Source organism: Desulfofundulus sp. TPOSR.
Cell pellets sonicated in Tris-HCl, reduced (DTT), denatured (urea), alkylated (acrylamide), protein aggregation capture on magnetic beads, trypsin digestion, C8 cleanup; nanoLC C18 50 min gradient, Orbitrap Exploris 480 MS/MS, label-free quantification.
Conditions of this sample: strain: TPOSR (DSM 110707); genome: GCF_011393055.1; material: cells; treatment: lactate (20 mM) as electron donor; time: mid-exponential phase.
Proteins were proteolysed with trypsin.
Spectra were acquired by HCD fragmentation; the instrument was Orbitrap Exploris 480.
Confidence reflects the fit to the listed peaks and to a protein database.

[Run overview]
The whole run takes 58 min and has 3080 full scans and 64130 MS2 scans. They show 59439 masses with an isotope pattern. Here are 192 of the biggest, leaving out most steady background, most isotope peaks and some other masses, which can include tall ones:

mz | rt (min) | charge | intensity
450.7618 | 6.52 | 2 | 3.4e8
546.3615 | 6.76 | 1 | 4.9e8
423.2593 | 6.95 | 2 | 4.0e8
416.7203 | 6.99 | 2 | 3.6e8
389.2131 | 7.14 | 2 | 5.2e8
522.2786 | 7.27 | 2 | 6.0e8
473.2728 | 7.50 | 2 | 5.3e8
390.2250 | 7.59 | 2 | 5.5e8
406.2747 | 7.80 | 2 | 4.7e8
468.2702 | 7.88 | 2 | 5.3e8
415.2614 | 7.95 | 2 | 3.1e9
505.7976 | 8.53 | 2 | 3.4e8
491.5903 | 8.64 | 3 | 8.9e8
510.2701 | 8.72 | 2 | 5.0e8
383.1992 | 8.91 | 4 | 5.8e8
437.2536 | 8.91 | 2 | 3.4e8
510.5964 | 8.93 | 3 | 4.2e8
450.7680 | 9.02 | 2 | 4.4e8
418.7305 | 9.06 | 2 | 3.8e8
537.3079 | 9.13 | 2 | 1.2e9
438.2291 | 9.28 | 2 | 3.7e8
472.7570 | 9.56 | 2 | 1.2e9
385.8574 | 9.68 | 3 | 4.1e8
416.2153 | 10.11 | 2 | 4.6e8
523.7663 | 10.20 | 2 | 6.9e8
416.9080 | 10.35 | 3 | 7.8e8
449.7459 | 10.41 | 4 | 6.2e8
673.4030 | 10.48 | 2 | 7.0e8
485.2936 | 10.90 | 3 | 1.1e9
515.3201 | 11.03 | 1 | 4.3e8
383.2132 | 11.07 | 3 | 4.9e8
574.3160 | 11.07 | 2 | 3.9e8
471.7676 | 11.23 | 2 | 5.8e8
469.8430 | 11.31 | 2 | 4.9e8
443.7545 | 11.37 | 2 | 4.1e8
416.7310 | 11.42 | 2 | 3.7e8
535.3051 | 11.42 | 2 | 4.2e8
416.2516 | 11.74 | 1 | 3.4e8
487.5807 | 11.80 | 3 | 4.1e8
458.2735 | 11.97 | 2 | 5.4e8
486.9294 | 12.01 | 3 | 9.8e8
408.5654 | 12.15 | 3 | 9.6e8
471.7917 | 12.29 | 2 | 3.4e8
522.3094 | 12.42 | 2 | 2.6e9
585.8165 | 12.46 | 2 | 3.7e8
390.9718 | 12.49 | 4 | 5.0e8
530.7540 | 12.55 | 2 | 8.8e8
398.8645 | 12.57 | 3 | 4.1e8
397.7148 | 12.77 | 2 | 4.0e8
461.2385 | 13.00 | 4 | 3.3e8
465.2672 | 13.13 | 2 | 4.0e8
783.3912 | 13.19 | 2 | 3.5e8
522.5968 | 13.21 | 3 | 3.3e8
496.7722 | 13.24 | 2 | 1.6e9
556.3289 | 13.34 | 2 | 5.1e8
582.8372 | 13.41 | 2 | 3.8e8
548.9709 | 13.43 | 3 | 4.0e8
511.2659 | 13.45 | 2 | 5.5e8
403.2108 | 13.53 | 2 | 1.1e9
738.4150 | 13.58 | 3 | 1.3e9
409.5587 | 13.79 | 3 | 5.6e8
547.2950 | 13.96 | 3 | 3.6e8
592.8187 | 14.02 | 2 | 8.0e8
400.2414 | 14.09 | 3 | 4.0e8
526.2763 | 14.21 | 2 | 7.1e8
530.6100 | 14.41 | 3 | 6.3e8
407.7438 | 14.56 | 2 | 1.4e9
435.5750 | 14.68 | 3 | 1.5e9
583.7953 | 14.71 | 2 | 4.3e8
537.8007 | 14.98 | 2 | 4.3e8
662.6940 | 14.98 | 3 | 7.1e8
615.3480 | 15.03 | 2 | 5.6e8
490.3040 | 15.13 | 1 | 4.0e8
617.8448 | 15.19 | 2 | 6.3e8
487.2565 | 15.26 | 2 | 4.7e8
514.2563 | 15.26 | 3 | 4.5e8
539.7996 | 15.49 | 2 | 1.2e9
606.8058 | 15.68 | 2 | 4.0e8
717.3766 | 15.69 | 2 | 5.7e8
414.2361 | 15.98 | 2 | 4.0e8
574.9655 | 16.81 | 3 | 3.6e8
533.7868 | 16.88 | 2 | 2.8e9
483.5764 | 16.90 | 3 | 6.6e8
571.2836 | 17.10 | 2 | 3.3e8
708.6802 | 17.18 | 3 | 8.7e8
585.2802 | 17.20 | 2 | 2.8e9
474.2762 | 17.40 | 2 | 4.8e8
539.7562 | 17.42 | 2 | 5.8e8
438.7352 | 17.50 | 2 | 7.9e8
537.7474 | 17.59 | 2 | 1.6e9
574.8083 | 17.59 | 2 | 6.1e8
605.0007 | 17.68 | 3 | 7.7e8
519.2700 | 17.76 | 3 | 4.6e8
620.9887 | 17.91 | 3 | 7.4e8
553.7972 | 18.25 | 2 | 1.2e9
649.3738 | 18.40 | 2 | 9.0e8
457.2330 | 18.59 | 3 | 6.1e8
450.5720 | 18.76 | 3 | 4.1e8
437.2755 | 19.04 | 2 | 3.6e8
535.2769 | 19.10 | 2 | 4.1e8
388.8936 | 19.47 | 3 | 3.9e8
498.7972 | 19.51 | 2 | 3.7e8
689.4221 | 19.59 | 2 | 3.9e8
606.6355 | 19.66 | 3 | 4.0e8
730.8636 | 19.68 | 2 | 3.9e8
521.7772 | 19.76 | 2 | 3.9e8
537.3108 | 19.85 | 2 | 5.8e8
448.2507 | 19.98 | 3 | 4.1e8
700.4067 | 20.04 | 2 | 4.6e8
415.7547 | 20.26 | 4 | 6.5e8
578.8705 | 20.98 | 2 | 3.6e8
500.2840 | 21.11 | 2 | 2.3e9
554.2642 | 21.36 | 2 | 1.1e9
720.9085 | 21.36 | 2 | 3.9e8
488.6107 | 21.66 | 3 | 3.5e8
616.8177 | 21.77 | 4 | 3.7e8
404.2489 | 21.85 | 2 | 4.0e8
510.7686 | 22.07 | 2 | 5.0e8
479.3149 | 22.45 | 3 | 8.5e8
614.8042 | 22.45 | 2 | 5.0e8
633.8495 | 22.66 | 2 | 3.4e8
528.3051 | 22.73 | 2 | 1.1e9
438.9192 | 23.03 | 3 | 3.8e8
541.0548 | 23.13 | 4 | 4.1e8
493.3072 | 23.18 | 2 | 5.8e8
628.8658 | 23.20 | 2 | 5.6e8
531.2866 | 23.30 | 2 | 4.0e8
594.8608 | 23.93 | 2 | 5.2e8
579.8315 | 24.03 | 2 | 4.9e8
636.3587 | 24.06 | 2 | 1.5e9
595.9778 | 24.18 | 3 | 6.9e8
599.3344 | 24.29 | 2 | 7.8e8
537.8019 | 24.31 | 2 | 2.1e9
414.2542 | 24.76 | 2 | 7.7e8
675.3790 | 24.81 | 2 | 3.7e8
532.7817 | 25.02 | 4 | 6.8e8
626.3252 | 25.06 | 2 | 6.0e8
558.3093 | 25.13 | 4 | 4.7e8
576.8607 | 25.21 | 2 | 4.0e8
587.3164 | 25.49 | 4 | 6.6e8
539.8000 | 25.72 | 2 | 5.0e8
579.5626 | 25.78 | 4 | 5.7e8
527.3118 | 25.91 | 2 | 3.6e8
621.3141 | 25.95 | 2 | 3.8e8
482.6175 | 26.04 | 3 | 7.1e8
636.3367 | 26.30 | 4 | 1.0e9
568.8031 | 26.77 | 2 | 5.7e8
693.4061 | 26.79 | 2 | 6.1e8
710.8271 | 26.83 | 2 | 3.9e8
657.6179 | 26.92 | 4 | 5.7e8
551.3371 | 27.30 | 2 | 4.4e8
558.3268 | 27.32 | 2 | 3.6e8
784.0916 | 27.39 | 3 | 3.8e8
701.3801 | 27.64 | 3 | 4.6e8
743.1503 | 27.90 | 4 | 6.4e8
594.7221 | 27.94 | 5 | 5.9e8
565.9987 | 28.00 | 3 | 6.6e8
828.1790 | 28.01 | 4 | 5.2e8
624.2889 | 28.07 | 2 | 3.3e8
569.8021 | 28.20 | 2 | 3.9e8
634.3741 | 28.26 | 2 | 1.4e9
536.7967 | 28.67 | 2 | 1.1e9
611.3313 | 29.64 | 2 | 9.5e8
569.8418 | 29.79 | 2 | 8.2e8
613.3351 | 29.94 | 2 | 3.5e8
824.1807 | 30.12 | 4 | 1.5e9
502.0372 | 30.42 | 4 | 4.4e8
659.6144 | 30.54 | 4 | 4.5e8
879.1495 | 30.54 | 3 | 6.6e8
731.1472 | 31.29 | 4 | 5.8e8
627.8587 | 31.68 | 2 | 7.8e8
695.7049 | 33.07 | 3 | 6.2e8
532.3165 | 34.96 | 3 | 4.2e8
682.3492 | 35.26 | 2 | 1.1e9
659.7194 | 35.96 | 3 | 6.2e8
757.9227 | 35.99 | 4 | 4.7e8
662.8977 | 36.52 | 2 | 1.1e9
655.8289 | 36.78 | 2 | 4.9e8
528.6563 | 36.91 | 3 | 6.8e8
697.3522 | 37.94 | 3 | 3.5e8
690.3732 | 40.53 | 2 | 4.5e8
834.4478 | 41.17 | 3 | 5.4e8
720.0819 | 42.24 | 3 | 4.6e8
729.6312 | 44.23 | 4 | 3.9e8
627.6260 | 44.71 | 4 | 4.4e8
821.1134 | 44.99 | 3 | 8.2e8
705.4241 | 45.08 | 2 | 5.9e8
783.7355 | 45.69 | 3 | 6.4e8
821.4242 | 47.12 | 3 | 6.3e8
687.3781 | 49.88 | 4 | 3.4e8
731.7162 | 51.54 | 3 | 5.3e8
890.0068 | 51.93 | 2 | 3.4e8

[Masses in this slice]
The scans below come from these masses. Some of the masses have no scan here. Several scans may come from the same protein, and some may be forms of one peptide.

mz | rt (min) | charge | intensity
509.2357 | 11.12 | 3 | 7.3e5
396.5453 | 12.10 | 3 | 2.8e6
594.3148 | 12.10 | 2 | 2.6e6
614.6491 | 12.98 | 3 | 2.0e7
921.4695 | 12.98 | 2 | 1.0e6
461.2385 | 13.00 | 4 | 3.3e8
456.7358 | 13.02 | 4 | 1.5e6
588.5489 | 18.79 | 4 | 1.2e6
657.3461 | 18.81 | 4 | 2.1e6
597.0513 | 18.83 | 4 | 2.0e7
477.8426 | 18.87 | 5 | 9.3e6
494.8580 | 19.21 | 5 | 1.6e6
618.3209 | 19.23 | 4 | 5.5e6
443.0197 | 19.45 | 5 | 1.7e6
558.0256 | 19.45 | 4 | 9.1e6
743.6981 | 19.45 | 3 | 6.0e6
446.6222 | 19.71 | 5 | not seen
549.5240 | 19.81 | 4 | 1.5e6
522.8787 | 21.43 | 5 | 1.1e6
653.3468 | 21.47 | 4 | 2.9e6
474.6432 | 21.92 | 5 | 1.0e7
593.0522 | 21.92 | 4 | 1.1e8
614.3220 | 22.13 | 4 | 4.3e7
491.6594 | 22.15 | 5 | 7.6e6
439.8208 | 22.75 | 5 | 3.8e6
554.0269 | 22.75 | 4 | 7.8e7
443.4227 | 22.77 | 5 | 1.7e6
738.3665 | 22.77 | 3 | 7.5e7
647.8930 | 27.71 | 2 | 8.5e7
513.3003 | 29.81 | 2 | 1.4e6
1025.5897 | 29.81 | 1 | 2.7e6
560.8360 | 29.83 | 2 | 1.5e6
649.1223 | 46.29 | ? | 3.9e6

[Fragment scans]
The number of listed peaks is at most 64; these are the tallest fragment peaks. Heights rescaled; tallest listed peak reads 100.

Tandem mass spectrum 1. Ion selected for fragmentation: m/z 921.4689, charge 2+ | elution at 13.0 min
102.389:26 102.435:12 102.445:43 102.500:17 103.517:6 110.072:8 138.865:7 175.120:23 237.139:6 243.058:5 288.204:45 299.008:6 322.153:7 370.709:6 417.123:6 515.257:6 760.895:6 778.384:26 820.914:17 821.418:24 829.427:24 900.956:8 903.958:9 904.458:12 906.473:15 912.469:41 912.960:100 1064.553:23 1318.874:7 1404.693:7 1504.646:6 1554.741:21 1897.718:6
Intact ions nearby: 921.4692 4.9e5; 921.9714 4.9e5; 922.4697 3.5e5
Putative IDs:
  SPHVNKDSREQFEIR [90%]
From: Small ribosomal subunit protein uS10 (rpsJ, A0A1M6G7F8, Desulfofundulus thermosubterraneus)
Marked peaks:
  110.072 immonium H
  175.120 y1
  288.204 y2
  322.153 b3
  760.895 y12^2
  778.384 b7
  820.914 y13-NH3^2
  821.418 y6
  829.427 y13^2
  912.469 p-H2O^2
  912.960 p-NH3^2
  1064.553 y8
  1404.693 y11-NH3
  1554.741 b13

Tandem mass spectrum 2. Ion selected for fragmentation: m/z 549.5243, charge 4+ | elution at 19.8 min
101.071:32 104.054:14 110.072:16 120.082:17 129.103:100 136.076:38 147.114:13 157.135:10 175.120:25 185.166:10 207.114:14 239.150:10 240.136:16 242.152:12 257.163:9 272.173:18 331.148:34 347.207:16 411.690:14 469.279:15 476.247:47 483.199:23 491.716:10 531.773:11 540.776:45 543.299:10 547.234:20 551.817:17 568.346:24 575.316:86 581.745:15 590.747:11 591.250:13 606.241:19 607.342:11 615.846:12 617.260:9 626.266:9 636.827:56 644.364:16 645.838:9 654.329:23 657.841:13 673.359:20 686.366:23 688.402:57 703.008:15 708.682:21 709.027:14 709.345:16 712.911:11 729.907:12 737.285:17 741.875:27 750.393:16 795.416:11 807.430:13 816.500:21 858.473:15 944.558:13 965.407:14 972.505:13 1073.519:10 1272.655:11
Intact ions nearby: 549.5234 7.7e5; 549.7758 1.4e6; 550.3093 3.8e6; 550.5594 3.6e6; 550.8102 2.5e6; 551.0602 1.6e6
Putative IDs:
  AYD[-18.0106]HHMLDQSAQKIVETAR [85%]
From: Small ribosomal subunit protein uS10 (rpsJ, A0A1M6G7F8, Desulfofundulus thermosubterraneus)
Marked peaks:
  101.071 immonium Q
  104.054 immonium M
  110.072 immonium H
  136.076 immonium Y
  175.120 y1
  207.114 a2
  257.163 internal QK
  347.207 y3
  476.247 y4
  483.199 b8^2
  543.299 y10-NH3^2
  547.234 b9^2
  551.817 y10^2
  575.316 y5
  581.745 b10-H2O^2
  590.747 b10^2
  591.250 b10^2 M+1
  606.241 b5
  615.846 y11^2
  617.260 b11-H2O^2
  626.266 b11^2
  654.329 y17^3
  673.359 y12^2
  688.402 y6
  708.682 y18^3
  729.907 y13^2
  737.285 b6
  795.416 y14^2
  816.500 y7
  944.558 y8
  965.407 b8

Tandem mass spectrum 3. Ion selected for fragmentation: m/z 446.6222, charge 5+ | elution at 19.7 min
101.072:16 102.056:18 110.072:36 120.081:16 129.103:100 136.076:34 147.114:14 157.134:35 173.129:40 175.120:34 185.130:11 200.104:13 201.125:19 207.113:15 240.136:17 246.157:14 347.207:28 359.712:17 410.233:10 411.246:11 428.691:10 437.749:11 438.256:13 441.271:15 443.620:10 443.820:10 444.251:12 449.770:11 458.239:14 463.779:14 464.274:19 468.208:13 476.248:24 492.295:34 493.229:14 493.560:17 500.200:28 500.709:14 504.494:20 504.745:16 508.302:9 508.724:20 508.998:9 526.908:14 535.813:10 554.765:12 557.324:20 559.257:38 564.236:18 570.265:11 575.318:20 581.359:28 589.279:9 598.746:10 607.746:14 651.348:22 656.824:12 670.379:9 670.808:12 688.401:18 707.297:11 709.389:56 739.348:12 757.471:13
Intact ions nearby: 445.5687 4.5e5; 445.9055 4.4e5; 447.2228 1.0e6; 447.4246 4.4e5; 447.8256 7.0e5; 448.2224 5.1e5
Against scan 2, this peptide measures about 34.01 Da heavier. The peaks in common include scan 2's y1, y3, y4, y5 and y6. Shifted by that mass, divided by the ion's charge: that scan's b8^2 to 500.200, b9^2 to 564.236, b10^2 to 607.746.
Putative IDs:
  AYDHHM[+15.9949]LDQSAQKIVETAR [99%]
From: Small ribosomal subunit protein uS10 (rpsJ, A0A1M6G7F8, Desulfofundulus thermosubterraneus)
Marked peaks:
  101.072 immonium Q
  102.056 immonium E
  110.072 immonium H
  136.076 immonium Y
  175.120 y1
  207.113 a2
  246.157 y2
  347.207 y3
  458.239 y4-H2O
  463.779 y8-H2O^2
  476.248 y4
  500.200 b8^2
  508.302 y9^2
  564.236 b9^2
  575.318 y5
  598.746 b10-H2O^2
  607.746 b10^2
  688.401 y6
  707.297 b12^2

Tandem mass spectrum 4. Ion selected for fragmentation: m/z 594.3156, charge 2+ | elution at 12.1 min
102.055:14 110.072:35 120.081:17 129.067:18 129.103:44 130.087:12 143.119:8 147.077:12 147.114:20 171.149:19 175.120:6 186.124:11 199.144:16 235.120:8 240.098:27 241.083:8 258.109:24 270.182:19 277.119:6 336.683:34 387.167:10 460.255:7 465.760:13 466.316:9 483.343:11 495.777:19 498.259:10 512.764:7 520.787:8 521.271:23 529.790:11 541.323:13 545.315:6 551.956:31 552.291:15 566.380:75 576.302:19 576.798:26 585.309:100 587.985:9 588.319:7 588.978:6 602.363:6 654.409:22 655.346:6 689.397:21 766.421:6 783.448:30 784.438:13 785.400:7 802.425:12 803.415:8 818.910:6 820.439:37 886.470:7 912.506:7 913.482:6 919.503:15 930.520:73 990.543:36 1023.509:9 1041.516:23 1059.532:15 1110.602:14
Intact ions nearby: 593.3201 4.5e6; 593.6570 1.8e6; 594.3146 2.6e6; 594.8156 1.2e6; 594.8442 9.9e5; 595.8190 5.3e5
Putative IDs:
  EQFEIRTHK [99%]
From: Small ribosomal subunit protein uS10 (rpsJ, A0A1M6G7F8, Desulfofundulus thermosubterraneus)
Marked peaks:
  102.055 a1
  110.072 immonium H
  120.081 immonium F
  129.103 y1-H2O
  130.087 y1-NH3
  147.114 y1
  240.098 b2-H2O
  241.083 b2-NH3
  258.109 b2
  277.119 internal FE
  387.167 b3-H2O
  465.760 y7^2
  520.787 y8-H2O^2
  529.790 y8^2
  541.323 y4
  585.309 p-H2O^2
  654.409 y5
  766.421 y6-NH3
  783.448 y6
  785.400 b6-H2O
  803.415 b6
  912.506 y7-H2O
  913.482 y7-NH3
  930.520 y7
  1023.509 b8-H2O
  1041.516 b8
Further peaks fit a co-eluting peptide: VVAVMSGKGGVGK [z=2] - b2 199.144, b3 270.182, y7 602.363, y8 689.397, y9 820.439, y10 919.503, y11 990.543

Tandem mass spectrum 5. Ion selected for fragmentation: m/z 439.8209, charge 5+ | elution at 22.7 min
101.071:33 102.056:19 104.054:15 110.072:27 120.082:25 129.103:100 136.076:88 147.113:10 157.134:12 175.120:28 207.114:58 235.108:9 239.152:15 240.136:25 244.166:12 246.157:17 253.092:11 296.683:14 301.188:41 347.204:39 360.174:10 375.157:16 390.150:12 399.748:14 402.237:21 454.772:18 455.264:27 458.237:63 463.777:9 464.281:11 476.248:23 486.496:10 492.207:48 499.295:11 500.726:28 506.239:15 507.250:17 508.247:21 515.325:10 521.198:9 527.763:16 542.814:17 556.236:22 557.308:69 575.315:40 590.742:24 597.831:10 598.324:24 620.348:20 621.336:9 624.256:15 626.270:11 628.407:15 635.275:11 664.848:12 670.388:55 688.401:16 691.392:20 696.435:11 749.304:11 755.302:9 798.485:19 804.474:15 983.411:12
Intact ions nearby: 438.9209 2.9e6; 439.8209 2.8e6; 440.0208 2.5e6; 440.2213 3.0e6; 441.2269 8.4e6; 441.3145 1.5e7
Putative IDs: unassigned

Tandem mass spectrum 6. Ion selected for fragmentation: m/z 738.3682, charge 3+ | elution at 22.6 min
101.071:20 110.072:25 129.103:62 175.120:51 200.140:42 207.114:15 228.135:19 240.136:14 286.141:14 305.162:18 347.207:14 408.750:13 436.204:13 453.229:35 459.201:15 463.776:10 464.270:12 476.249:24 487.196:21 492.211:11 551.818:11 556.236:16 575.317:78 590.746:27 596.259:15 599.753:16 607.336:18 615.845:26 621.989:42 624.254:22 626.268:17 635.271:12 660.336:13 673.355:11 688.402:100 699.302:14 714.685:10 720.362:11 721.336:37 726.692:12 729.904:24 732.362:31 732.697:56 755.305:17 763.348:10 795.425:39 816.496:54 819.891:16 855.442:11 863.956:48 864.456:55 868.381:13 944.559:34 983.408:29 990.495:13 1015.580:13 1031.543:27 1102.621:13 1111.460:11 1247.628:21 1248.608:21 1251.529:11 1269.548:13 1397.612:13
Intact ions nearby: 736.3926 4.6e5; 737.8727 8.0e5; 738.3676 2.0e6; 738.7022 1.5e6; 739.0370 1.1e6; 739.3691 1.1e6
Against scan 3, the neutral mass is about 15.99 Da lighter. Shared peaks include that scan's y1, y3, y4, y5 and y6. Moved by the same mass, divided by the ion's charge: scan 3's b8^2 to 492.211, b9^2 to 556.236, b10^2 to 599.753, b12^2 to 699.302.
Putative IDs:
  AYDHHMLDQSAQKIVETAR [99%]
From: Small ribosomal subunit protein uS10 (rpsJ, A0A1M6G7F8, Desulfofundulus thermosubterraneus)
Marked peaks:
  101.071 immonium Q
  110.072 immonium H
  175.120 y1
  207.114 a2
  347.207 y3
  408.750 y7^2
  459.201 a4
  463.776 y8-H2O^2
  464.270 y8-NH3^2
  476.249 y4
  487.196 b4
  492.211 b8^2
  551.818 y10^2
  556.236 b9^2
  575.317 y5
  590.746 b10-H2O^2
  596.259 a5
  599.753 b10^2
  607.336 y11-NH3^2
  615.845 y11^2
  621.989 y16^3
  624.254 b5
  626.268 b11-H2O^2
  635.271 b11^2
  660.336 y17^3
  673.355 y12^2
  688.402 y6
  699.302 b12^2
  714.685 y18^3
  729.904 y13^2
  732.362 p-H2O^3
  732.697 p-NH3^3
  755.305 b6
  763.348 b13^2
  795.425 y14^2
  816.496 y7
  819.891 b14^2
  855.442 y15-NH3^2
  863.956 y15^2
  864.456 y15^2 M+1
  868.381 b7
  944.559 y8
  983.408 b8
  1015.580 y9
  1102.621 y10
  1111.460 b9
  1251.529 b11-H2O
  1269.548 b11
  1397.612 b12

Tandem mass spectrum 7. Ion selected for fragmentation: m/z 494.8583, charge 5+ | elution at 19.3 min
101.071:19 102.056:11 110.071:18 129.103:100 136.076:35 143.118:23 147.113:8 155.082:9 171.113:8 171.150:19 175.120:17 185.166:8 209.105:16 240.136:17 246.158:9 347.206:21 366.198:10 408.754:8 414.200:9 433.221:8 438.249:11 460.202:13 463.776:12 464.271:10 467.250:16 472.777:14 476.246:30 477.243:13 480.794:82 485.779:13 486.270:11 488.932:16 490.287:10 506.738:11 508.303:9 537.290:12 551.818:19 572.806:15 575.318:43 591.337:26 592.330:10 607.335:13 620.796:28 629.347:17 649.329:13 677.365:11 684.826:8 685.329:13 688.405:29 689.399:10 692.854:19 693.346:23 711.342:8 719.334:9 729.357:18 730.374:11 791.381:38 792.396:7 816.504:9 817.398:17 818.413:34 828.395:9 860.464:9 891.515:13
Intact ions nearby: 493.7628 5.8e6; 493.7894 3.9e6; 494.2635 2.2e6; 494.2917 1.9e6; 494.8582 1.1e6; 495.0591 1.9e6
Compared with scan 3, the neutral mass is about 241.18 Da heavier. Recurring here: that scan's y1, y2, y3, y4, y5, y6 and y9^2. Moved by the same mass, divided by the ion's charge: scan 3's b8^2 to 620.796 (b10^2 here), b9^2 to 684.826 (b11^2 here).
Putative IDs:
  LKAYDHHM[+15.9949]LDQSAQKIVETAR [98%]
From: Small ribosomal subunit protein uS10 (rpsJ, A0A1M6G7F8, Desulfofundulus thermosubterraneus)
Marked peaks:
  101.071 immonium Q
  102.056 immonium E
  110.071 immonium H
  136.076 immonium Y
  175.120 y1
  246.158 y2
  347.206 y3
  408.754 y7^2
  414.200 b10^3
  433.221 b7^2
  463.776 y8-H2O^2
  464.271 y8-NH3^2
  472.777 y8^2
  476.246 y4
  506.738 b8^2
  508.303 y9^2
  551.818 y10^2
  575.318 y5
  607.335 y11-NH3^2
  620.796 b10^2
  684.826 b11^2
  688.405 y6
  711.342 b6-NH3
  719.334 b12-H2O^2
  816.504 y7

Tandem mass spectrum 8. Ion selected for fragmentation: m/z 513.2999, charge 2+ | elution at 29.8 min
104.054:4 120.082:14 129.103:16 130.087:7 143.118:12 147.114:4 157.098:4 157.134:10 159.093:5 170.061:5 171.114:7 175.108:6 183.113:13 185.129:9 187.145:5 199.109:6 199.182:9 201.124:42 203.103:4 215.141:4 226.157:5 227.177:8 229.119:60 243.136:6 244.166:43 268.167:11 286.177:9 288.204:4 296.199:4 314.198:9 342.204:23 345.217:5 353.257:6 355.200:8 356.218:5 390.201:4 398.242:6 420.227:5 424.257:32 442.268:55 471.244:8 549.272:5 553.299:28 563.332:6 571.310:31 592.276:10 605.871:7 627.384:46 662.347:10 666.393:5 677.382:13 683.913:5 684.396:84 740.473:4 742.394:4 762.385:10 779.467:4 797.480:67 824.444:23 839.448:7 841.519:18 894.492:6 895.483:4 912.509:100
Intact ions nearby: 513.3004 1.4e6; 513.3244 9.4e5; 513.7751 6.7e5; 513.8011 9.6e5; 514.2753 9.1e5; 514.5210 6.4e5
Putative IDs:
  IDILEPTPK [99%]
From: Small ribosomal subunit protein uS10 (rpsJ, A0A1M6G7F8, Desulfofundulus thermosubterraneus)
Marked peaks:
  129.103 y1-H2O
  130.087 y1-NH3
  147.114 y1
  171.114 internal PT-CO
  199.109 internal PT
  199.182 internal IL-CO
  201.124 a2
  215.141 internal LE-CO
  226.157 y2-H2O
  227.177 internal IL
  229.119 b2
  243.136 internal LE
  244.166 y2
  342.204 b3
  345.217 y3
  356.218 internal ILE
  424.257 y4-H2O
  442.268 y4
  471.244 internal DILE
  553.299 y5-H2O
  571.310 y5
  684.396 y6
  779.467 y7-H2O
  797.480 y7
  894.492 y8-H2O
  895.483 y8-NH3
  912.509 y8

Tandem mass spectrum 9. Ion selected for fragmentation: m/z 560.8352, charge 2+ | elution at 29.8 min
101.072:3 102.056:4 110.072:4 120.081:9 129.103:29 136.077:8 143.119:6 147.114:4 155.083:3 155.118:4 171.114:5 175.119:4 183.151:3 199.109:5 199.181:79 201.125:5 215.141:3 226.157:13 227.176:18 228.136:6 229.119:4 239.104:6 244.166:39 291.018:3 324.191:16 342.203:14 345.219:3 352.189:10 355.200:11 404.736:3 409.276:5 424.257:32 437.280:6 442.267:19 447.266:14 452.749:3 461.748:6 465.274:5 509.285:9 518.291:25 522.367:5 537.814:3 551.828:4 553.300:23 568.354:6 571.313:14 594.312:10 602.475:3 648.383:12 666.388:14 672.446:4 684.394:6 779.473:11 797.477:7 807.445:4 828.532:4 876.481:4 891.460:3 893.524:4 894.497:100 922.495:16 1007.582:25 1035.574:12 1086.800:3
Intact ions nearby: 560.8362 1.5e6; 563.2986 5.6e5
Compared with scan 8, this peptide measures about 95.07 Da heavier. The two peak together, so the shorter may have broken off the longer in the ion source. The peaks in common include that scan's y1, y2, y3, y4, y5, y6 and y7. Moved by the same mass: scan 8's b2 to 324.191 (b3 here), b3 to 437.280 (b4 here), y8 to 1007.582 (y9 here).
Putative IDs:
  LID[-18.0106]ILEPTPK [85%]
From: Small ribosomal subunit protein uS10 (rpsJ, A0A1M6G7F8, Desulfofundulus thermosubterraneus)
Marked peaks:
  102.056 immonium E
  129.103 y1-H2O
  147.114 y1
  171.114 internal PT-CO
  199.109 internal PT
  199.181 a2
  226.157 y2-H2O
  227.176 b2
  244.166 y2
  324.191 b3
  345.219 y3
  424.257 y4-H2O
  437.280 b4
  442.267 y4
  551.828 p-H2O^2
  553.300 y5-H2O
  571.313 y5
  666.388 y6-H2O
  684.394 y6
  779.473 y7-H2O
  797.477 y7
  876.481 y8-H2O
  894.497 y8
  1007.582 y9

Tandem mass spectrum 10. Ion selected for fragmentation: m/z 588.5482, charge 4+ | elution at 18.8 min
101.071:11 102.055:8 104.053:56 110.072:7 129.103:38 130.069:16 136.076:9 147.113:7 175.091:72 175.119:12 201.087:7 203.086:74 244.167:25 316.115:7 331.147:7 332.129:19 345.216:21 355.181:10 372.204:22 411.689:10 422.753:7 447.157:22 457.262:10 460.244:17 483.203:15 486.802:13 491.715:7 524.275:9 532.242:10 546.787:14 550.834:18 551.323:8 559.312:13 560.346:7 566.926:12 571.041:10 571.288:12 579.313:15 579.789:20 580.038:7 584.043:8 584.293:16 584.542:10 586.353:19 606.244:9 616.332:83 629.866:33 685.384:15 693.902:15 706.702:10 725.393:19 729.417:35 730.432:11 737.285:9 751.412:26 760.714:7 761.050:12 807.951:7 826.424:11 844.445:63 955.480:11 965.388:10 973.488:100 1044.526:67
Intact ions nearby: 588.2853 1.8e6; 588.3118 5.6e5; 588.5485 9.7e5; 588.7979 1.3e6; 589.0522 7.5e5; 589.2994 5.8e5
Compared with scan 2, this peptide measures about 156.10 Da heavier. The peaks in common include that scan's b5, b6, b8, b8^2 and y1. Moved by the same mass, divided by the ion's charge: scan 2's y10^2 to 629.866 (y11^2 here), y11^2 to 693.902 (y12^2 here), y12^2 to 751.412 (y13^2 here), y13^2 to 807.951 (y14^2 here), y18^3 to 760.714 (y19^3 here).
Putative IDs:
  AYD[-18.0106]HHMLDQSAQKIVETARR [85%]
From: Small ribosomal subunit protein uS10 (rpsJ, A0A1M6G7F8, Desulfofundulus thermosubterraneus)
Marked peaks:
  101.071 immonium Q
  102.055 immonium E
  104.053 immonium M
  110.072 immonium H
  136.076 immonium Y
  175.119 y1
  332.129 b3
  422.753 y7^2
  483.203 b8^2
  486.802 y8^2
  550.834 y9^2
  584.043 p-H2O^4
  584.293 p-NH3^4
  584.542 p-NH3^4 M+1
  586.353 y10^2
  606.244 b5
  629.866 y11^2
  685.384 y12-NH3^2
  693.902 y12^2
  737.285 b6
  751.412 y13^2
  760.714 y19^3
  761.050 y19^3 M+1
  807.951 y14^2
  965.388 b8

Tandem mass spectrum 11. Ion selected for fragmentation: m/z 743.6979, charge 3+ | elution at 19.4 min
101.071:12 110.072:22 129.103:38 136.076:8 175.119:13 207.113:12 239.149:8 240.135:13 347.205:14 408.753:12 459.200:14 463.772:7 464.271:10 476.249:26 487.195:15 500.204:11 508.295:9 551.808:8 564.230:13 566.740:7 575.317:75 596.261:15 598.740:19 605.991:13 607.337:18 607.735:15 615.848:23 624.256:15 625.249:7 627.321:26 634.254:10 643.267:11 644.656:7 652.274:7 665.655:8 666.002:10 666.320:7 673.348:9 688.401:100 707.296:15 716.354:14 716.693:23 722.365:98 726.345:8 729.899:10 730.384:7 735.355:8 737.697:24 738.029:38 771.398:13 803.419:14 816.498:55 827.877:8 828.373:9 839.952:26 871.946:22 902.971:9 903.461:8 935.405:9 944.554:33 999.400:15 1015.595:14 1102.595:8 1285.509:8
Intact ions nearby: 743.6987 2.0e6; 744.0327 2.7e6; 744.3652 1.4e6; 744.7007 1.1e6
Same neutral mass as scan 3, in a different charge state and at about the same time. Recurring here: that scan's b9^2, b12^2, y1, y3, y4, y5, y6 and y9^2.
Putative IDs:
  AYDHHM[+15.9949]LDQSAQKIVETAR [99%]
From: Small ribosomal subunit protein uS10 (rpsJ, A0A1M6G7F8, Desulfofundulus thermosubterraneus)
Marked peaks:
  101.071 immonium Q
  110.072 immonium H
  136.076 immonium Y
  175.119 y1
  207.113 a2
  347.205 y3
  408.753 y7^2
  459.200 a4
  463.772 y8-H2O^2
  464.271 y8-NH3^2
  476.249 y4
  487.195 b4
  500.204 b8^2
  508.295 y9^2
  551.808 y10^2
  564.230 b9^2
  575.317 y5
  596.261 a5
  598.740 b10-H2O^2
  607.337 y11-NH3^2
  615.848 y11^2
  624.256 b5
  627.321 y16^3
  634.254 b11-H2O^2
  643.267 b11^2
  673.348 y12^2
  688.401 y6
  707.296 b12^2
  722.365 p-CH4SO^3
  729.899 y13^2
  737.697 p-H2O^3
  738.029 p-NH3^3
  803.419 y14^2
  816.498 y7
  827.877 b14^2
  828.373 b14^2 M+1
  839.952 y15-CH4SO^2
  871.946 y15^2
  935.405 b8-CH4SO
  944.554 y8
  999.400 b8
  1015.595 y9
  1285.509 b11

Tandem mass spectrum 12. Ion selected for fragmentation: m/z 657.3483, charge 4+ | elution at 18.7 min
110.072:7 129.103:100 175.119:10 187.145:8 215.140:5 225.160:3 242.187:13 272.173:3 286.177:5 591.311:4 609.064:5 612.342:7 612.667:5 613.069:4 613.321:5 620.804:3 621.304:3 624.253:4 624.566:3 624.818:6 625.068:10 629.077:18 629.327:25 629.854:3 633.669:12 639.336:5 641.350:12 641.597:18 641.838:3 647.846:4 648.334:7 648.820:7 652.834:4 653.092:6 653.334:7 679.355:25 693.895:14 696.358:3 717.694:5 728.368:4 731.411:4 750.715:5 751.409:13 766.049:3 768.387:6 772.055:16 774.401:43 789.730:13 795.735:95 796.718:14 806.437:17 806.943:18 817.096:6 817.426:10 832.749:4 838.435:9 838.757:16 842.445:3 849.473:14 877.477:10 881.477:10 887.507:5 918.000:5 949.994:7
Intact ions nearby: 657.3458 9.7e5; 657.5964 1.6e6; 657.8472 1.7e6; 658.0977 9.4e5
Against scan 7, this peptide measures about 156.11 Da heavier. Shared peaks include scan 7's b10^2 and y1. Moved by the same mass: that scan's y5 to 731.411 (y6 here).
Putative IDs:
  LKAYDHHM[+15.9949]LDQSAQKIVETARR [99%]
From: Small ribosomal subunit protein uS10 (rpsJ, A0A1M6G7F8, Desulfofundulus thermosubterraneus)
Marked peaks:
  110.072 immonium H
  175.119 y1
  225.160 b2-NH3
  242.187 b2
  591.311 b5
  620.804 b10^2
  621.304 b10^2 M+1
  629.077 y21^4
  629.327 y21^4 M+1
  629.854 y11^2
  633.669 y16^3
  652.834 p-H2O^4
  653.092 p-NH3^4
  679.355 y17^3
  693.895 y12^2
  717.694 y18^3
  728.368 b6
  731.411 y6
  751.409 y13^2
  766.049 b20^3
  772.055 y19^3
  795.735 y20^3
  838.435 y21^3
  849.473 y15-CH4SO^2
  881.477 y15^2
  918.000 y16-CH4SO^2
  949.994 y16^2

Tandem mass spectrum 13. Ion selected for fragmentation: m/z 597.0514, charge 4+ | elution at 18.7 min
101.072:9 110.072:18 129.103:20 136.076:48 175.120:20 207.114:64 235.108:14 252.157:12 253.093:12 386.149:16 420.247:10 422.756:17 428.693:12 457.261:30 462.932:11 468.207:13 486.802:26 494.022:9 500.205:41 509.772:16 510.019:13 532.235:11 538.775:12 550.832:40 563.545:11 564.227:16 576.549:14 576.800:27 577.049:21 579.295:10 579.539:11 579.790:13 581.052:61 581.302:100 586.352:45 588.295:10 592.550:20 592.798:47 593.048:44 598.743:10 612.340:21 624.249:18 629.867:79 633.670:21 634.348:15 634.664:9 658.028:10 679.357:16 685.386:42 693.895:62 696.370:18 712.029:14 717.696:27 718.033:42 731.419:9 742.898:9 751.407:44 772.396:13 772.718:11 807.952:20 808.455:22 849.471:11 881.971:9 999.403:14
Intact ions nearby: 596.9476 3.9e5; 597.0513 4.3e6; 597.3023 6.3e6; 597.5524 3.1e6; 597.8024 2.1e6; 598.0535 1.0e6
Relative to scan 3, the neutral mass is about 156.10 Da heavier. The peaks in common include that scan's b8^2, b9^2 and y1. Shifted by that mass, divided by the ion's charge: that scan's y5 to 731.419 (y6 here), y9^2 to 586.352 (y10^2 here).
Putative IDs:
  AYDHHM[+15.9949]LDQSAQKIVETARR [99%]
From: Small ribosomal subunit protein uS10 (rpsJ, A0A1M6G7F8, Desulfofundulus thermosubterraneus)
Marked peaks:
  101.072 immonium Q
  110.072 immonium H
  136.076 immonium Y
  175.120 y1
  207.114 a2
  235.108 b2
  252.157 y4^2
  253.093 internal DH
  386.149 b6^2
  420.247 y11^3
  422.756 y7^2
  462.932 y12^3
  486.802 y8^2
  500.205 b8^2
  509.772 y17^4
  510.019 y17^4 M+1
  550.832 y9^2
  564.227 b9^2
  579.295 y19^4
  581.052 p-CH4SO^4
  581.302 p-CH4SO^4 M+1
  586.352 y10^2
  592.550 p-H2O^4
  592.798 p-NH3^4
  593.048 p-NH3^4 M+1
  598.743 b10-H2O^2
  624.249 b5
  629.867 y11^2
  633.670 y16^3
  679.357 y17^3
  685.386 y12-NH3^2
  693.895 y12^2
  717.696 y18^3
  718.033 y18^3 M+1
  731.419 y6
  742.898 y13-NH3^2
  751.407 y13^2
  807.952 y14^2
  808.455 y14^2 M+1
  999.403 b8

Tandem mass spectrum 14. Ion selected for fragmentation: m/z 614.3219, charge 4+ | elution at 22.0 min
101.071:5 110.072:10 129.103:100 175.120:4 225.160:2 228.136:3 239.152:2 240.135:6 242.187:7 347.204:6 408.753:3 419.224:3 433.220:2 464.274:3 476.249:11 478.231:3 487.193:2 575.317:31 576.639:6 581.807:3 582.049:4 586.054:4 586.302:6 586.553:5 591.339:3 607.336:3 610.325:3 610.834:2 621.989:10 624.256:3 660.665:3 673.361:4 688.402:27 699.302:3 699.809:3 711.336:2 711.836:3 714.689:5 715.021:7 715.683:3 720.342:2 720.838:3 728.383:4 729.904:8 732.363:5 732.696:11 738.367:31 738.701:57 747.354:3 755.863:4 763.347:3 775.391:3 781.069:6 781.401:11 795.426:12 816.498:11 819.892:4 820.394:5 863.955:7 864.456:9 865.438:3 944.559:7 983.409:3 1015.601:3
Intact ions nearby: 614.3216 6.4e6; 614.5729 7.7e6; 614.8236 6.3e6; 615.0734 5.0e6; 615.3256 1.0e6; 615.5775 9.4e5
Compared with scan 7, this peptide measures about 16.00 Da lighter. Shared peaks include scan 7's b7^2, y1, y3, y4, y5, y6, y7 and y7^2.
Putative IDs:
  LKAYDHHMLDQSAQKIVETAR [99%]
From: Small ribosomal subunit protein uS10 (rpsJ, A0A1M6G7F8, Desulfofundulus thermosubterraneus)
Marked peaks:
  101.071 immonium Q
  110.072 immonium H
  175.120 y1
  225.160 b2-NH3
  242.187 b2
  347.204 y3
  408.753 y7^2
  433.220 b7^2
  464.274 y8-NH3^2
  476.249 y4
  478.231 internal KAYD
  487.193 internal AYDH
  575.317 y5
  586.054 y20^4
  586.302 y20^4 M+1
  586.553 y20^4 M+2
  607.336 y11-NH3^2
  621.989 y16^3
  673.361 y12^2
  688.402 y6
  711.836 b12-NH3^2
  714.689 y18^3
  715.021 y18^3 M+1
  720.342 b12^2
  720.838 b12^2 M+1
  728.383 b6
  729.904 y13^2
  738.367 y19^3
  738.701 y19^3 M+1
  747.354 b13-NH3^2
  755.863 b13^2
  781.069 y20^3
  781.401 y20^3 M+1
  795.426 y14^2
  816.498 y7
  819.892 b14^2
  820.394 b14^2 M+1
  863.955 y15^2
  864.456 y15^2 M+1
  865.438 b7
  944.559 y8
  1015.601 y9

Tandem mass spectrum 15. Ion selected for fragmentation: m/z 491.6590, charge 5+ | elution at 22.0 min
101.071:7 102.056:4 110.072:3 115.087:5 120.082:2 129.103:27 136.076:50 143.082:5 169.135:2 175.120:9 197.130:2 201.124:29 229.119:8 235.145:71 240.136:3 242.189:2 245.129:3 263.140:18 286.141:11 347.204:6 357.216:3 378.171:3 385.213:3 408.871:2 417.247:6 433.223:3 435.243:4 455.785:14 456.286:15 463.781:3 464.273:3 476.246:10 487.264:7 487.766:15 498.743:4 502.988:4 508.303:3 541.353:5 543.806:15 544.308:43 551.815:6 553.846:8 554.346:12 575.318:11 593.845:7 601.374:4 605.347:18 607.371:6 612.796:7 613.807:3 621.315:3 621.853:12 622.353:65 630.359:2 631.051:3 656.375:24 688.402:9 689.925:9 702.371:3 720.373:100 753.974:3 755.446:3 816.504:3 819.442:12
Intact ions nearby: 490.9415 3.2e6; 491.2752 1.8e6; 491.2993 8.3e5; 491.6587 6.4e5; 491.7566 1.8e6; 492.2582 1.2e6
The same neutral mass as scan 14, in a different charge state and at about the same time. Shared peaks include scan 14's b2, b7^2, y1, y3, y4, y5, y6 and y7.
Putative IDs:
  LKAYDHHMLDQSAQKIVETAR [99%]
From: Small ribosomal subunit protein uS10 (rpsJ, A0A1M6G7F8, Desulfofundulus thermosubterraneus)
Marked peaks:
  101.071 immonium Q
  102.056 immonium E
  110.072 immonium H
  136.076 immonium Y
  175.120 y1
  242.189 b2
  347.204 y3
  408.871 b10^3
  433.223 b7^2
  463.781 y8-H2O^2
  464.273 y8-NH3^2
  476.246 y4
  498.743 b8^2
  508.303 y9^2
  551.815 y10^2
  575.318 y5
  612.796 b10^2
  688.402 y6
  816.504 y7

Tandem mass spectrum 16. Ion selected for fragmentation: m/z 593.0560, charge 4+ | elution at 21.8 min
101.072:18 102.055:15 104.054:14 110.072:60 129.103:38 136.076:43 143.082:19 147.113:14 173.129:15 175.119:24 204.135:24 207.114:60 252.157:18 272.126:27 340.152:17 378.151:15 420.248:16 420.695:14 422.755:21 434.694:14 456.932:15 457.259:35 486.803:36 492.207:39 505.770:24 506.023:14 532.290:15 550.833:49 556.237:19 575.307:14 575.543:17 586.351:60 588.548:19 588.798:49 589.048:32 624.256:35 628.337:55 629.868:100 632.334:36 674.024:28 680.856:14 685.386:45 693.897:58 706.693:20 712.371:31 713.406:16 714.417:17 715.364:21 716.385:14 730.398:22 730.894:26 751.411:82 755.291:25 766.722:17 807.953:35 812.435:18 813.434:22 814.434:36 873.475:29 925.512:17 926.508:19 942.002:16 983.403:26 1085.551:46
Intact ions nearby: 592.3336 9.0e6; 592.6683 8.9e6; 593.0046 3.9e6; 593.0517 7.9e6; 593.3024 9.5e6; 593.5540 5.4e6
Against scan 13, the neutral mass is about 15.98 Da lighter. Shared peaks include that scan's y8^2, y9^2, y10^2, y11^2, y11^3, y12^2, y13^2 and y14^2. Shifted by that mass, divided by the ion's charge: scan 13's b6^2 to 378.151, b8 to 983.403, b8^2 to 492.207, b9^2 to 556.237, y16^3 to 628.337.
Putative IDs:
  AYDHHMLDQSAQKIVETARR [90%]
From: Small ribosomal subunit protein uS10 (rpsJ, A0A1M6G7F8, Desulfofundulus thermosubterraneus)
Marked peaks:
  101.072 immonium Q
  102.055 immonium E
  104.054 immonium M
  110.072 immonium H
  136.076 immonium Y
  175.119 y1
  207.114 a2
  252.157 y4^2
  378.151 b6^2
  420.248 y11^3
  422.755 y7^2
  434.694 b7^2
  486.803 y8^2
  492.207 b8^2
  505.770 y17^4
  506.023 y17^4 M+1
  550.833 y9^2
  556.237 b9^2
  586.351 y10^2
  588.548 p-H2O^4
  588.798 p-NH3^4
  589.048 p-NH3^4 M+1
  624.256 b5
  628.337 y16^3
  629.868 y11^2
  674.024 y17^3
  685.386 y12-NH3^2
  693.897 y12^2
  712.371 y18^3
  713.406 y6-H2O
  751.411 y13^2
  755.291 b6
  766.722 y19^3
  807.953 y14^2
  873.475 y15^2
  942.002 y16^2
  983.403 b8

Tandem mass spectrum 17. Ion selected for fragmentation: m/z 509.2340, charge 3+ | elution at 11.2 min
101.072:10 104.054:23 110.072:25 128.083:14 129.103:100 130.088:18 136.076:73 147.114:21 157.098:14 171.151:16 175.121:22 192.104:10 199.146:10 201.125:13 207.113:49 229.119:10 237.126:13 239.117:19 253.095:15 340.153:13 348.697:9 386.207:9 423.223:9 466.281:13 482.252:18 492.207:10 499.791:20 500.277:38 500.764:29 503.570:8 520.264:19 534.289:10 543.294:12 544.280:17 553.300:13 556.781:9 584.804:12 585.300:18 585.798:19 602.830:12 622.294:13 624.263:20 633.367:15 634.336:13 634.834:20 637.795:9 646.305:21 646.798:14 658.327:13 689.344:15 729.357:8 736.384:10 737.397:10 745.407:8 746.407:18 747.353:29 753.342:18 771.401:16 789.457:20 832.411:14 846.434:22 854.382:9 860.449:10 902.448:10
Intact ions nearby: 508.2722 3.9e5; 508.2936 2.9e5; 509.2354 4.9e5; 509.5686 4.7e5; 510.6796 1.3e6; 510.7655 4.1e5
Compared with scan 6, the neutral mass is about 687.40 Da lighter. Shared peaks include that scan's b5 and b8^2. Shifted by that mass, divided by the ion's charge: that scan's y13^2 to 386.207 (y7^2 here), y15^2 to 520.264 (y9^2 here).
Putative IDs:
  AYDHHMLDQS[-18.0106]AQK [55%]
  AYDHHMLD[-18.0106]QSAQK [30%]
The doubt is over which residue is modified.
From: Small ribosomal subunit protein uS10 (rpsJ, A0A1M6G7F8, Desulfofundulus thermosubterraneus)
Marked peaks under the best match:
  101.072 immonium Q
  104.054 immonium M
  110.072 immonium H
  129.103 y1-H2O
  130.088 y1-NH3
  136.076 immonium Y
  147.114 y1
  207.113 a2
  386.207 y7^2
  492.207 b8^2
  503.570 p-NH3^3
  520.264 y9^2
  543.294 y5
  624.263 b5
  637.795 y11-NH3^2
  646.305 y11^2
  658.327 y6
  771.401 y7
  902.448 y8

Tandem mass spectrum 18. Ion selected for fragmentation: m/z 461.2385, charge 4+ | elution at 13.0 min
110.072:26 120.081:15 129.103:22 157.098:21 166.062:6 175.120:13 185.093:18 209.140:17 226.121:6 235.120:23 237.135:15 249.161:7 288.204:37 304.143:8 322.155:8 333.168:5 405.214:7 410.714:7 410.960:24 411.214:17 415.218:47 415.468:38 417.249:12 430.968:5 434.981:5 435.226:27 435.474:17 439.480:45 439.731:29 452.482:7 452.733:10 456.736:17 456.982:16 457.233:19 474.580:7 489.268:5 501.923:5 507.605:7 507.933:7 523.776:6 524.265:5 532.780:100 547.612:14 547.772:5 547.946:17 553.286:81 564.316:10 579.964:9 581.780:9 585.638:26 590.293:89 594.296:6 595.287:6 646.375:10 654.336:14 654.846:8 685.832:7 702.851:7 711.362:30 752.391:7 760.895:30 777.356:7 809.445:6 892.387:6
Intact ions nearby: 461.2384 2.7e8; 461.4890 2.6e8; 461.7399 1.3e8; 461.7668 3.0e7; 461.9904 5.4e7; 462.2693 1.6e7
The same neutral mass as scan 1, at another charge and at about the same time. Shared peaks include that scan's b3, y1, y2 and y12^2.
Putative IDs:
  SPHVNKDSREQFEIR [99%]
From: Small ribosomal subunit protein uS10 (rpsJ, A0A1M6G7F8, Desulfofundulus thermosubterraneus)
Marked peaks:
  110.072 immonium H
  120.081 immonium F
  157.098 a2
  175.120 y1
  185.093 b2
  209.140 internal HV-CO
  235.120 internal PH
  237.135 internal HV
  288.204 y2
  304.143 b3-H2O
  322.155 b3
  411.214 y6^2
  415.218 y13^4
  415.468 y13^4 M+1
  417.249 y3
  439.480 y14^4
  439.731 y14^4 M+1
  456.736 p-H2O^4
  456.982 p-NH3^4
  457.233 p-NH3^4 M+1
  474.580 y11^3
  489.268 y7^2
  507.605 y12^3
  523.776 y8-H2O^2
  524.265 y8-NH3^2
  532.780 y8^2
  553.286 y13^3
  564.316 y4
  581.780 y9-NH3^2
  585.638 y14^3
  590.293 y9^2
  654.336 y10^2
  702.851 y11-NH3^2
  711.362 y11^2
  752.391 y12-NH3^2
  760.895 y12^2

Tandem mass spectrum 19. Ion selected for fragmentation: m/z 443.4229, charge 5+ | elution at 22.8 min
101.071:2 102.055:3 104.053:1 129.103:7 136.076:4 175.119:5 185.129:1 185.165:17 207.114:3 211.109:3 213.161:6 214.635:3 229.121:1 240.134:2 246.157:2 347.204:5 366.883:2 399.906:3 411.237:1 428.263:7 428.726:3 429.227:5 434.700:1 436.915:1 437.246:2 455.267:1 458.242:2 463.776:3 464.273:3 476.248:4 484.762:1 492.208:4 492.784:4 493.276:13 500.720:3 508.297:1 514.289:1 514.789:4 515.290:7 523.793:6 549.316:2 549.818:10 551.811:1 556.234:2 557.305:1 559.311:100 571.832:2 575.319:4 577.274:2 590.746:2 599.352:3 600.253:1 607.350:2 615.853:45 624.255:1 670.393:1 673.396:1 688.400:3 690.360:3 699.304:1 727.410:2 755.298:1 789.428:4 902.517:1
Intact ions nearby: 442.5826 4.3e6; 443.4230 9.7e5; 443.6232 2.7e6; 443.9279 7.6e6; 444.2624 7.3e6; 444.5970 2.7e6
Same neutral mass as scan 6, in a different charge state and at about the same time. Shared peaks include that scan's b12^2, y1, y3, y4, y5, y6, y10^2 and y11^2.
Putative IDs:
  AYDHHMLDQSAQKIVETAR [99%]
From: Small ribosomal subunit protein uS10 (rpsJ, A0A1M6G7F8, Desulfofundulus thermosubterraneus)
Marked peaks:
  101.071 immonium Q
  102.055 immonium E
  104.053 immonium M
  136.076 immonium Y
  175.119 y1
  207.114 a2
  246.157 y2
  347.204 y3
  434.700 b7^2
  458.242 y4-H2O
  463.776 y8-H2O^2
  464.273 y8-NH3^2
  476.248 y4
  492.208 b8^2
  508.297 y9^2
  551.811 y10^2
  556.234 b9^2
  557.305 y5-H2O
  575.319 y5
  590.746 b10-H2O^2
  615.853 y11^2
  624.255 b5
  670.393 y6-H2O
  688.400 y6
  699.304 b12^2
  755.298 b6
Further peaks fit a co-eluting peptide: VLAYRGEIPGVR [z=3] - b2 213.161, y4 428.263, y7 727.410, b7 789.428, b8 902.517

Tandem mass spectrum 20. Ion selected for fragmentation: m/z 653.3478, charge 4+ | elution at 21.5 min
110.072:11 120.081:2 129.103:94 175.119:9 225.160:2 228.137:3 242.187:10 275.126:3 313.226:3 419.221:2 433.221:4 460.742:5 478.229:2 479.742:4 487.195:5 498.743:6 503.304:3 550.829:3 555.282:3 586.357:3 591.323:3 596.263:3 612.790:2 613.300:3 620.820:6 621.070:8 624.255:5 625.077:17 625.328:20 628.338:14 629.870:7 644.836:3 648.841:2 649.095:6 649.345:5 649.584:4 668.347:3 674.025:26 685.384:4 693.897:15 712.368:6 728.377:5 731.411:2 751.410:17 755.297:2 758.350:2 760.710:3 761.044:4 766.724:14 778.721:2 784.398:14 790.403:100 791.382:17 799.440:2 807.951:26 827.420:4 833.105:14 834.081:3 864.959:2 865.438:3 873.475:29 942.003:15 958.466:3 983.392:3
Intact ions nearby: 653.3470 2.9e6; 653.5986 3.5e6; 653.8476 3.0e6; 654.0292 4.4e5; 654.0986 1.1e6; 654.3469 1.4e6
Relative to scan 12, the neutral mass is about 16.00 Da lighter. Recurring here: that scan's b2, b5, b6, y1, y6, y12^2 and y13^2. Shifted by that mass, divided by the ion's charge: scan 12's b10^2 to 612.790, b20^3 to 760.710, y15^2 to 873.475, y16^2 to 942.003, y16^3 to 628.338.
Putative IDs:
  LKAYDHHMLDQSAQKIVETARR [99%]
From: Small ribosomal subunit protein uS10 (rpsJ, A0A1M6G7F8, Desulfofundulus thermosubterraneus)
Marked peaks:
  110.072 immonium H
  175.119 y1
  225.160 b2-NH3
  242.187 b2
  275.126 internal HH
  313.226 b3
  433.221 b7^2
  478.229 internal KAYD
  487.195 internal AYDH
  498.743 b8^2
  503.304 y4
  550.829 y9^2
  555.282 b9^2
  586.357 y10^2
  591.323 b5
  612.790 b10^2
  625.077 y21^4
  625.328 y21^4 M+1
  628.338 y16^3
  629.870 y11^2
  648.841 p-H2O^4
  649.095 p-NH3^4
  649.345 p-NH3^4 M+1
  674.025 y17^3
  685.384 y12-NH3^2
  693.897 y12^2
  712.368 y18^3
  728.377 b6
  731.411 y6
  751.410 y13^2
  760.710 b20^3
  761.044 b20^3 M+1
  766.724 y19^3
  790.403 y20^3
  799.440 y14-NH3^2
  807.951 y14^2
  833.105 y21^3
  864.959 y15-NH3^2
  865.438 b7
  873.475 y15^2
  942.003 y16^2

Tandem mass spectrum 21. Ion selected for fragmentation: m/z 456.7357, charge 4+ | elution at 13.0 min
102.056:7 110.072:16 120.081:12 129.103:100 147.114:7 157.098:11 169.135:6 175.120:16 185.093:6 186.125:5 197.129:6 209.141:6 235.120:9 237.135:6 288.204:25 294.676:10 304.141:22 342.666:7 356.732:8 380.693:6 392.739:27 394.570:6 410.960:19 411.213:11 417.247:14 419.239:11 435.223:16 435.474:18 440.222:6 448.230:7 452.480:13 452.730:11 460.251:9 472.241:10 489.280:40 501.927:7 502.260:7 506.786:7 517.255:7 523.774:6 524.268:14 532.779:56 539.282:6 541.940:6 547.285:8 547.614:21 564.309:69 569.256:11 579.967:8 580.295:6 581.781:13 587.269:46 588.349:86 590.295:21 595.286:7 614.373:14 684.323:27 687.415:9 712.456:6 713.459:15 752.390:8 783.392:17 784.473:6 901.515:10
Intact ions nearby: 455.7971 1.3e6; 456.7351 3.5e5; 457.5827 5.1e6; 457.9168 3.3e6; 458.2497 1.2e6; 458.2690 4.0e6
Against scan 1, this peptide measures about 18.01 Da lighter. The peaks in common include scan 1's y1 and y2. Moved by the same mass: scan 1's b3 to 304.141.
Putative IDs:
  S[-18.0106]PHVNKDSREQFEIR [80%]
From: Small ribosomal subunit protein uS10 (rpsJ, A0A1M6G7F8, Desulfofundulus thermosubterraneus), if the peptide is right
Marked peaks:
  102.056 immonium E
  110.072 immonium H
  120.081 immonium F
  175.120 y1
  288.204 y2
  304.141 b3
  380.693 b7^2
  411.213 y6^2
  417.247 y3
  448.230 internal PHVN
  452.480 p-NH3^4
  452.730 p-NH3^4 M+1
  502.260 b9^2
  517.255 b5
  523.774 y8-H2O^2
  524.268 y8-NH3^2
  532.779 y8^2
  547.285 y4-NH3
  581.781 y9-NH3^2
  590.295 y9^2
  752.390 y12-NH3^2

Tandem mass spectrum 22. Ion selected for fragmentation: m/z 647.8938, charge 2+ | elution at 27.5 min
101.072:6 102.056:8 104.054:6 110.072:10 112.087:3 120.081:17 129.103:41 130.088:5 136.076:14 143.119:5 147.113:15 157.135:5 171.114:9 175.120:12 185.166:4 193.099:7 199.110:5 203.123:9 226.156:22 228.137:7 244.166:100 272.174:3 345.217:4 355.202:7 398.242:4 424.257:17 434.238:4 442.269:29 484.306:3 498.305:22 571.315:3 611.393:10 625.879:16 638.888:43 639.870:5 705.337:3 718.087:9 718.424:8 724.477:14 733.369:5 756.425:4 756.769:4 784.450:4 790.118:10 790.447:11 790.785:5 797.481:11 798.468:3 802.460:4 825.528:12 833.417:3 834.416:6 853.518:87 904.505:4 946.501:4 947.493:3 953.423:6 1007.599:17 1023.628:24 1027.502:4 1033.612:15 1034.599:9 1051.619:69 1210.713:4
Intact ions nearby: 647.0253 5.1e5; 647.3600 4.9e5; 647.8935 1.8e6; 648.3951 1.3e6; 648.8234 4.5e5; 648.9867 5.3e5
Against scan 8, this peptide measures about 269.19 Da heavier. The peaks in common include scan 8's y1, y2, y3, y4, y5 and y7. Shifted by that mass: scan 8's b2 to 498.305 (b4 here), b3 to 611.393 (b5 here).
Putative IDs:
  RLIDILEPTPK [99%]
From: Small ribosomal subunit protein uS10 (rpsJ, A0A1M6G7F8, Desulfofundulus thermosubterraneus)
Marked peaks:
  102.056 immonium E
  112.087 immonium R-NH3
  129.103 y1-H2O
  130.088 y1-NH3
  147.113 y1
  171.114 internal PT-CO
  199.110 internal PT
  226.156 y2-H2O
  244.166 y2
  345.217 y3
  424.257 y4-H2O
  442.269 y4
  498.305 b4
  571.315 y5
  611.393 b5
  638.888 p-H2O^2
  724.477 b6
  797.481 y7
  825.528 a7
  853.518 b7
  1023.628 a9
  1033.612 b9-H2O
  1034.599 b9-NH3
  1051.619 b9

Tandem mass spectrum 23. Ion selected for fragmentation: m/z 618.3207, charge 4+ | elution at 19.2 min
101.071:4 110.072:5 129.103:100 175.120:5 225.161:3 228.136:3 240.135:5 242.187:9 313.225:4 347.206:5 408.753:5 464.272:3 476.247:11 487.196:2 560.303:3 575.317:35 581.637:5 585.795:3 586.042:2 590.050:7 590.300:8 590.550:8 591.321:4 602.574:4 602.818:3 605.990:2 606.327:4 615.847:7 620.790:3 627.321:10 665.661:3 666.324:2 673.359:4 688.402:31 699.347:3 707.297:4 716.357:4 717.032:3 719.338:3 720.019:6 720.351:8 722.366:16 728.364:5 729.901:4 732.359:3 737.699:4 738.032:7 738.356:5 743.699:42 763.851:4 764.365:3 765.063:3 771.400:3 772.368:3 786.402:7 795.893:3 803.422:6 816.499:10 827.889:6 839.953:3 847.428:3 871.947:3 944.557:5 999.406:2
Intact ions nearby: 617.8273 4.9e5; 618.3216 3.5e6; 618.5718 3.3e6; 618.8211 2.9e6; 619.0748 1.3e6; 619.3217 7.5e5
The same neutral mass as scan 7, at another charge and at about the same time. Recurring here: scan 7's b10^2, y1, y3, y4, y5, y6, y7 and y7^2.
Putative IDs:
  LKAYDHHM[+15.9949]LDQSAQKIVETAR [99%]
From: Small ribosomal subunit protein uS10 (rpsJ, A0A1M6G7F8, Desulfofundulus thermosubterraneus)
Marked peaks:
  101.071 immonium Q
  110.072 immonium H
  175.120 y1
  225.161 b2-NH3
  242.187 b2
  313.225 b3
  347.206 y3
  408.753 y7^2
  464.272 y8-NH3^2
  476.247 y4
  487.196 internal AYDH
  575.317 y5
  581.637 y15^3
  590.050 y20^4
  590.300 y20^4 M+1
  590.550 y20^4 M+2
  591.321 b5
  615.847 y11^2
  620.790 b10^2
  627.321 y16^3
  665.661 y17^3
  673.359 y12^2
  688.402 y6
  719.338 b12-H2O^2
  720.019 y18^3
  720.351 y18^3 M+1
  729.901 y13^2
  743.699 y19^3
  763.851 b13^2
  786.402 y20^3
  803.422 y14^2
  816.499 y7
  827.889 b14^2
  839.953 y15-CH4SO^2
  847.428 b7-H2O
  871.947 y15^2
  944.557 y8

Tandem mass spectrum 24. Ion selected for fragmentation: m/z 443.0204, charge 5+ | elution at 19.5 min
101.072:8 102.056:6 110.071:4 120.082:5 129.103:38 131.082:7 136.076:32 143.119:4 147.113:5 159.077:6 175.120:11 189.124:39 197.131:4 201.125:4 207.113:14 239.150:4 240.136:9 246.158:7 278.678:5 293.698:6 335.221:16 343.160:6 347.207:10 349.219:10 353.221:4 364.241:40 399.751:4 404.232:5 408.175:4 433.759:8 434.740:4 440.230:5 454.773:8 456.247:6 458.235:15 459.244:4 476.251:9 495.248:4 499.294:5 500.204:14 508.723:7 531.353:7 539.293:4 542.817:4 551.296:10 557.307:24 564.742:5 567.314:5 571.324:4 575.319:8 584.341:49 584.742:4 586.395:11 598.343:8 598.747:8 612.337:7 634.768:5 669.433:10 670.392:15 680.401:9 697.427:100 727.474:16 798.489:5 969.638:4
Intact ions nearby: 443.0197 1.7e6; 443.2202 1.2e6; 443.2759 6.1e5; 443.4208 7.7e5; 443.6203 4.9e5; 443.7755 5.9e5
Putative IDs: unidentified

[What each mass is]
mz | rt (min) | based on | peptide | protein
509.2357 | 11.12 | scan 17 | AYDHHMLDQS[-18.0106]AQK (site uncertain) | rpsJ
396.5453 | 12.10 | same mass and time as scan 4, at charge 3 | EQFEIRTHK | rpsJ
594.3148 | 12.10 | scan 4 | EQFEIRTHK | rpsJ
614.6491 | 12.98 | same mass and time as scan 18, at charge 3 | SPHVNKDSREQFEIR | rpsJ
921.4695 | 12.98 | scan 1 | SPHVNKDSREQFEIR | rpsJ
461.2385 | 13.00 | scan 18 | SPHVNKDSREQFEIR | rpsJ
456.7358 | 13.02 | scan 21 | S[-18.0106]PHVNKDSREQFEIR (uncertain) | rpsJ, if the peptide is right
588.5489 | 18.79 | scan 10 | AYD[-18.0106]HHMLDQSAQKIVETARR | rpsJ
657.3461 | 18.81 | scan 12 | LKAYDHHM[+15.9949]LDQSAQKIVETARR | rpsJ
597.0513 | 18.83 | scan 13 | AYDHHM[+15.9949]LDQSAQKIVETARR | rpsJ
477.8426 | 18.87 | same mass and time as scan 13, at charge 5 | AYDHHM[+15.9949]LDQSAQKIVETARR | rpsJ
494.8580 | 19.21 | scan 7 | LKAYDHHM[+15.9949]LDQSAQKIVETAR | rpsJ
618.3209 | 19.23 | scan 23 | LKAYDHHM[+15.9949]LDQSAQKIVETAR | rpsJ
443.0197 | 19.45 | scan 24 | unassigned | -
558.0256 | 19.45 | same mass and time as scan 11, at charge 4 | AYDHHM[+15.9949]LDQSAQKIVETAR | rpsJ
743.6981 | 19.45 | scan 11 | AYDHHM[+15.9949]LDQSAQKIVETAR | rpsJ
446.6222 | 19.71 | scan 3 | AYDHHM[+15.9949]LDQSAQKIVETAR | rpsJ
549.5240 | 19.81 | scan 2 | AYD[-18.0106]HHMLDQSAQKIVETAR | rpsJ
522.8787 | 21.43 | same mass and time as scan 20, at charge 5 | LKAYDHHMLDQSAQKIVETARR | rpsJ
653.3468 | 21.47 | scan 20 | LKAYDHHMLDQSAQKIVETARR | rpsJ
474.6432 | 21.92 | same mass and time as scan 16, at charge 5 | AYDHHMLDQSAQKIVETARR | rpsJ
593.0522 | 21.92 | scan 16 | AYDHHMLDQSAQKIVETARR | rpsJ
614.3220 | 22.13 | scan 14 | LKAYDHHMLDQSAQKIVETAR | rpsJ
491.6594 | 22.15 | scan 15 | LKAYDHHMLDQSAQKIVETAR | rpsJ
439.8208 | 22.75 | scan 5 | unassigned | -
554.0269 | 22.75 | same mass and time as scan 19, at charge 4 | AYDHHMLDQSAQKIVETAR | rpsJ
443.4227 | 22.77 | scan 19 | AYDHHMLDQSAQKIVETAR | rpsJ
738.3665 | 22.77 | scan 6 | AYDHHMLDQSAQKIVETAR | rpsJ
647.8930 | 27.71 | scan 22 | RLIDILEPTPK | rpsJ
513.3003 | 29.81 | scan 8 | IDILEPTPK | rpsJ
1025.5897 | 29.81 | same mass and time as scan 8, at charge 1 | IDILEPTPK | rpsJ
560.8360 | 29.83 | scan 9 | LID[-18.0106]ILEPTPK | rpsJ
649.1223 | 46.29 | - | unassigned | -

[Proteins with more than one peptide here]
- Scans 1, 2, 3, 4, 6, 7, 8, 9, 10, 11, 12, 13, 14, 15, 16, 17, 18, 19, 20, 22 and 23: 10 peptides of Small ribosomal subunit protein uS10 (rpsJ, A0A1M6G7F8, Desulfofundulus thermosubterraneus). These scans cover residues 10-31 and 54-82 of its 102 residues. Scan 21 may belong here too.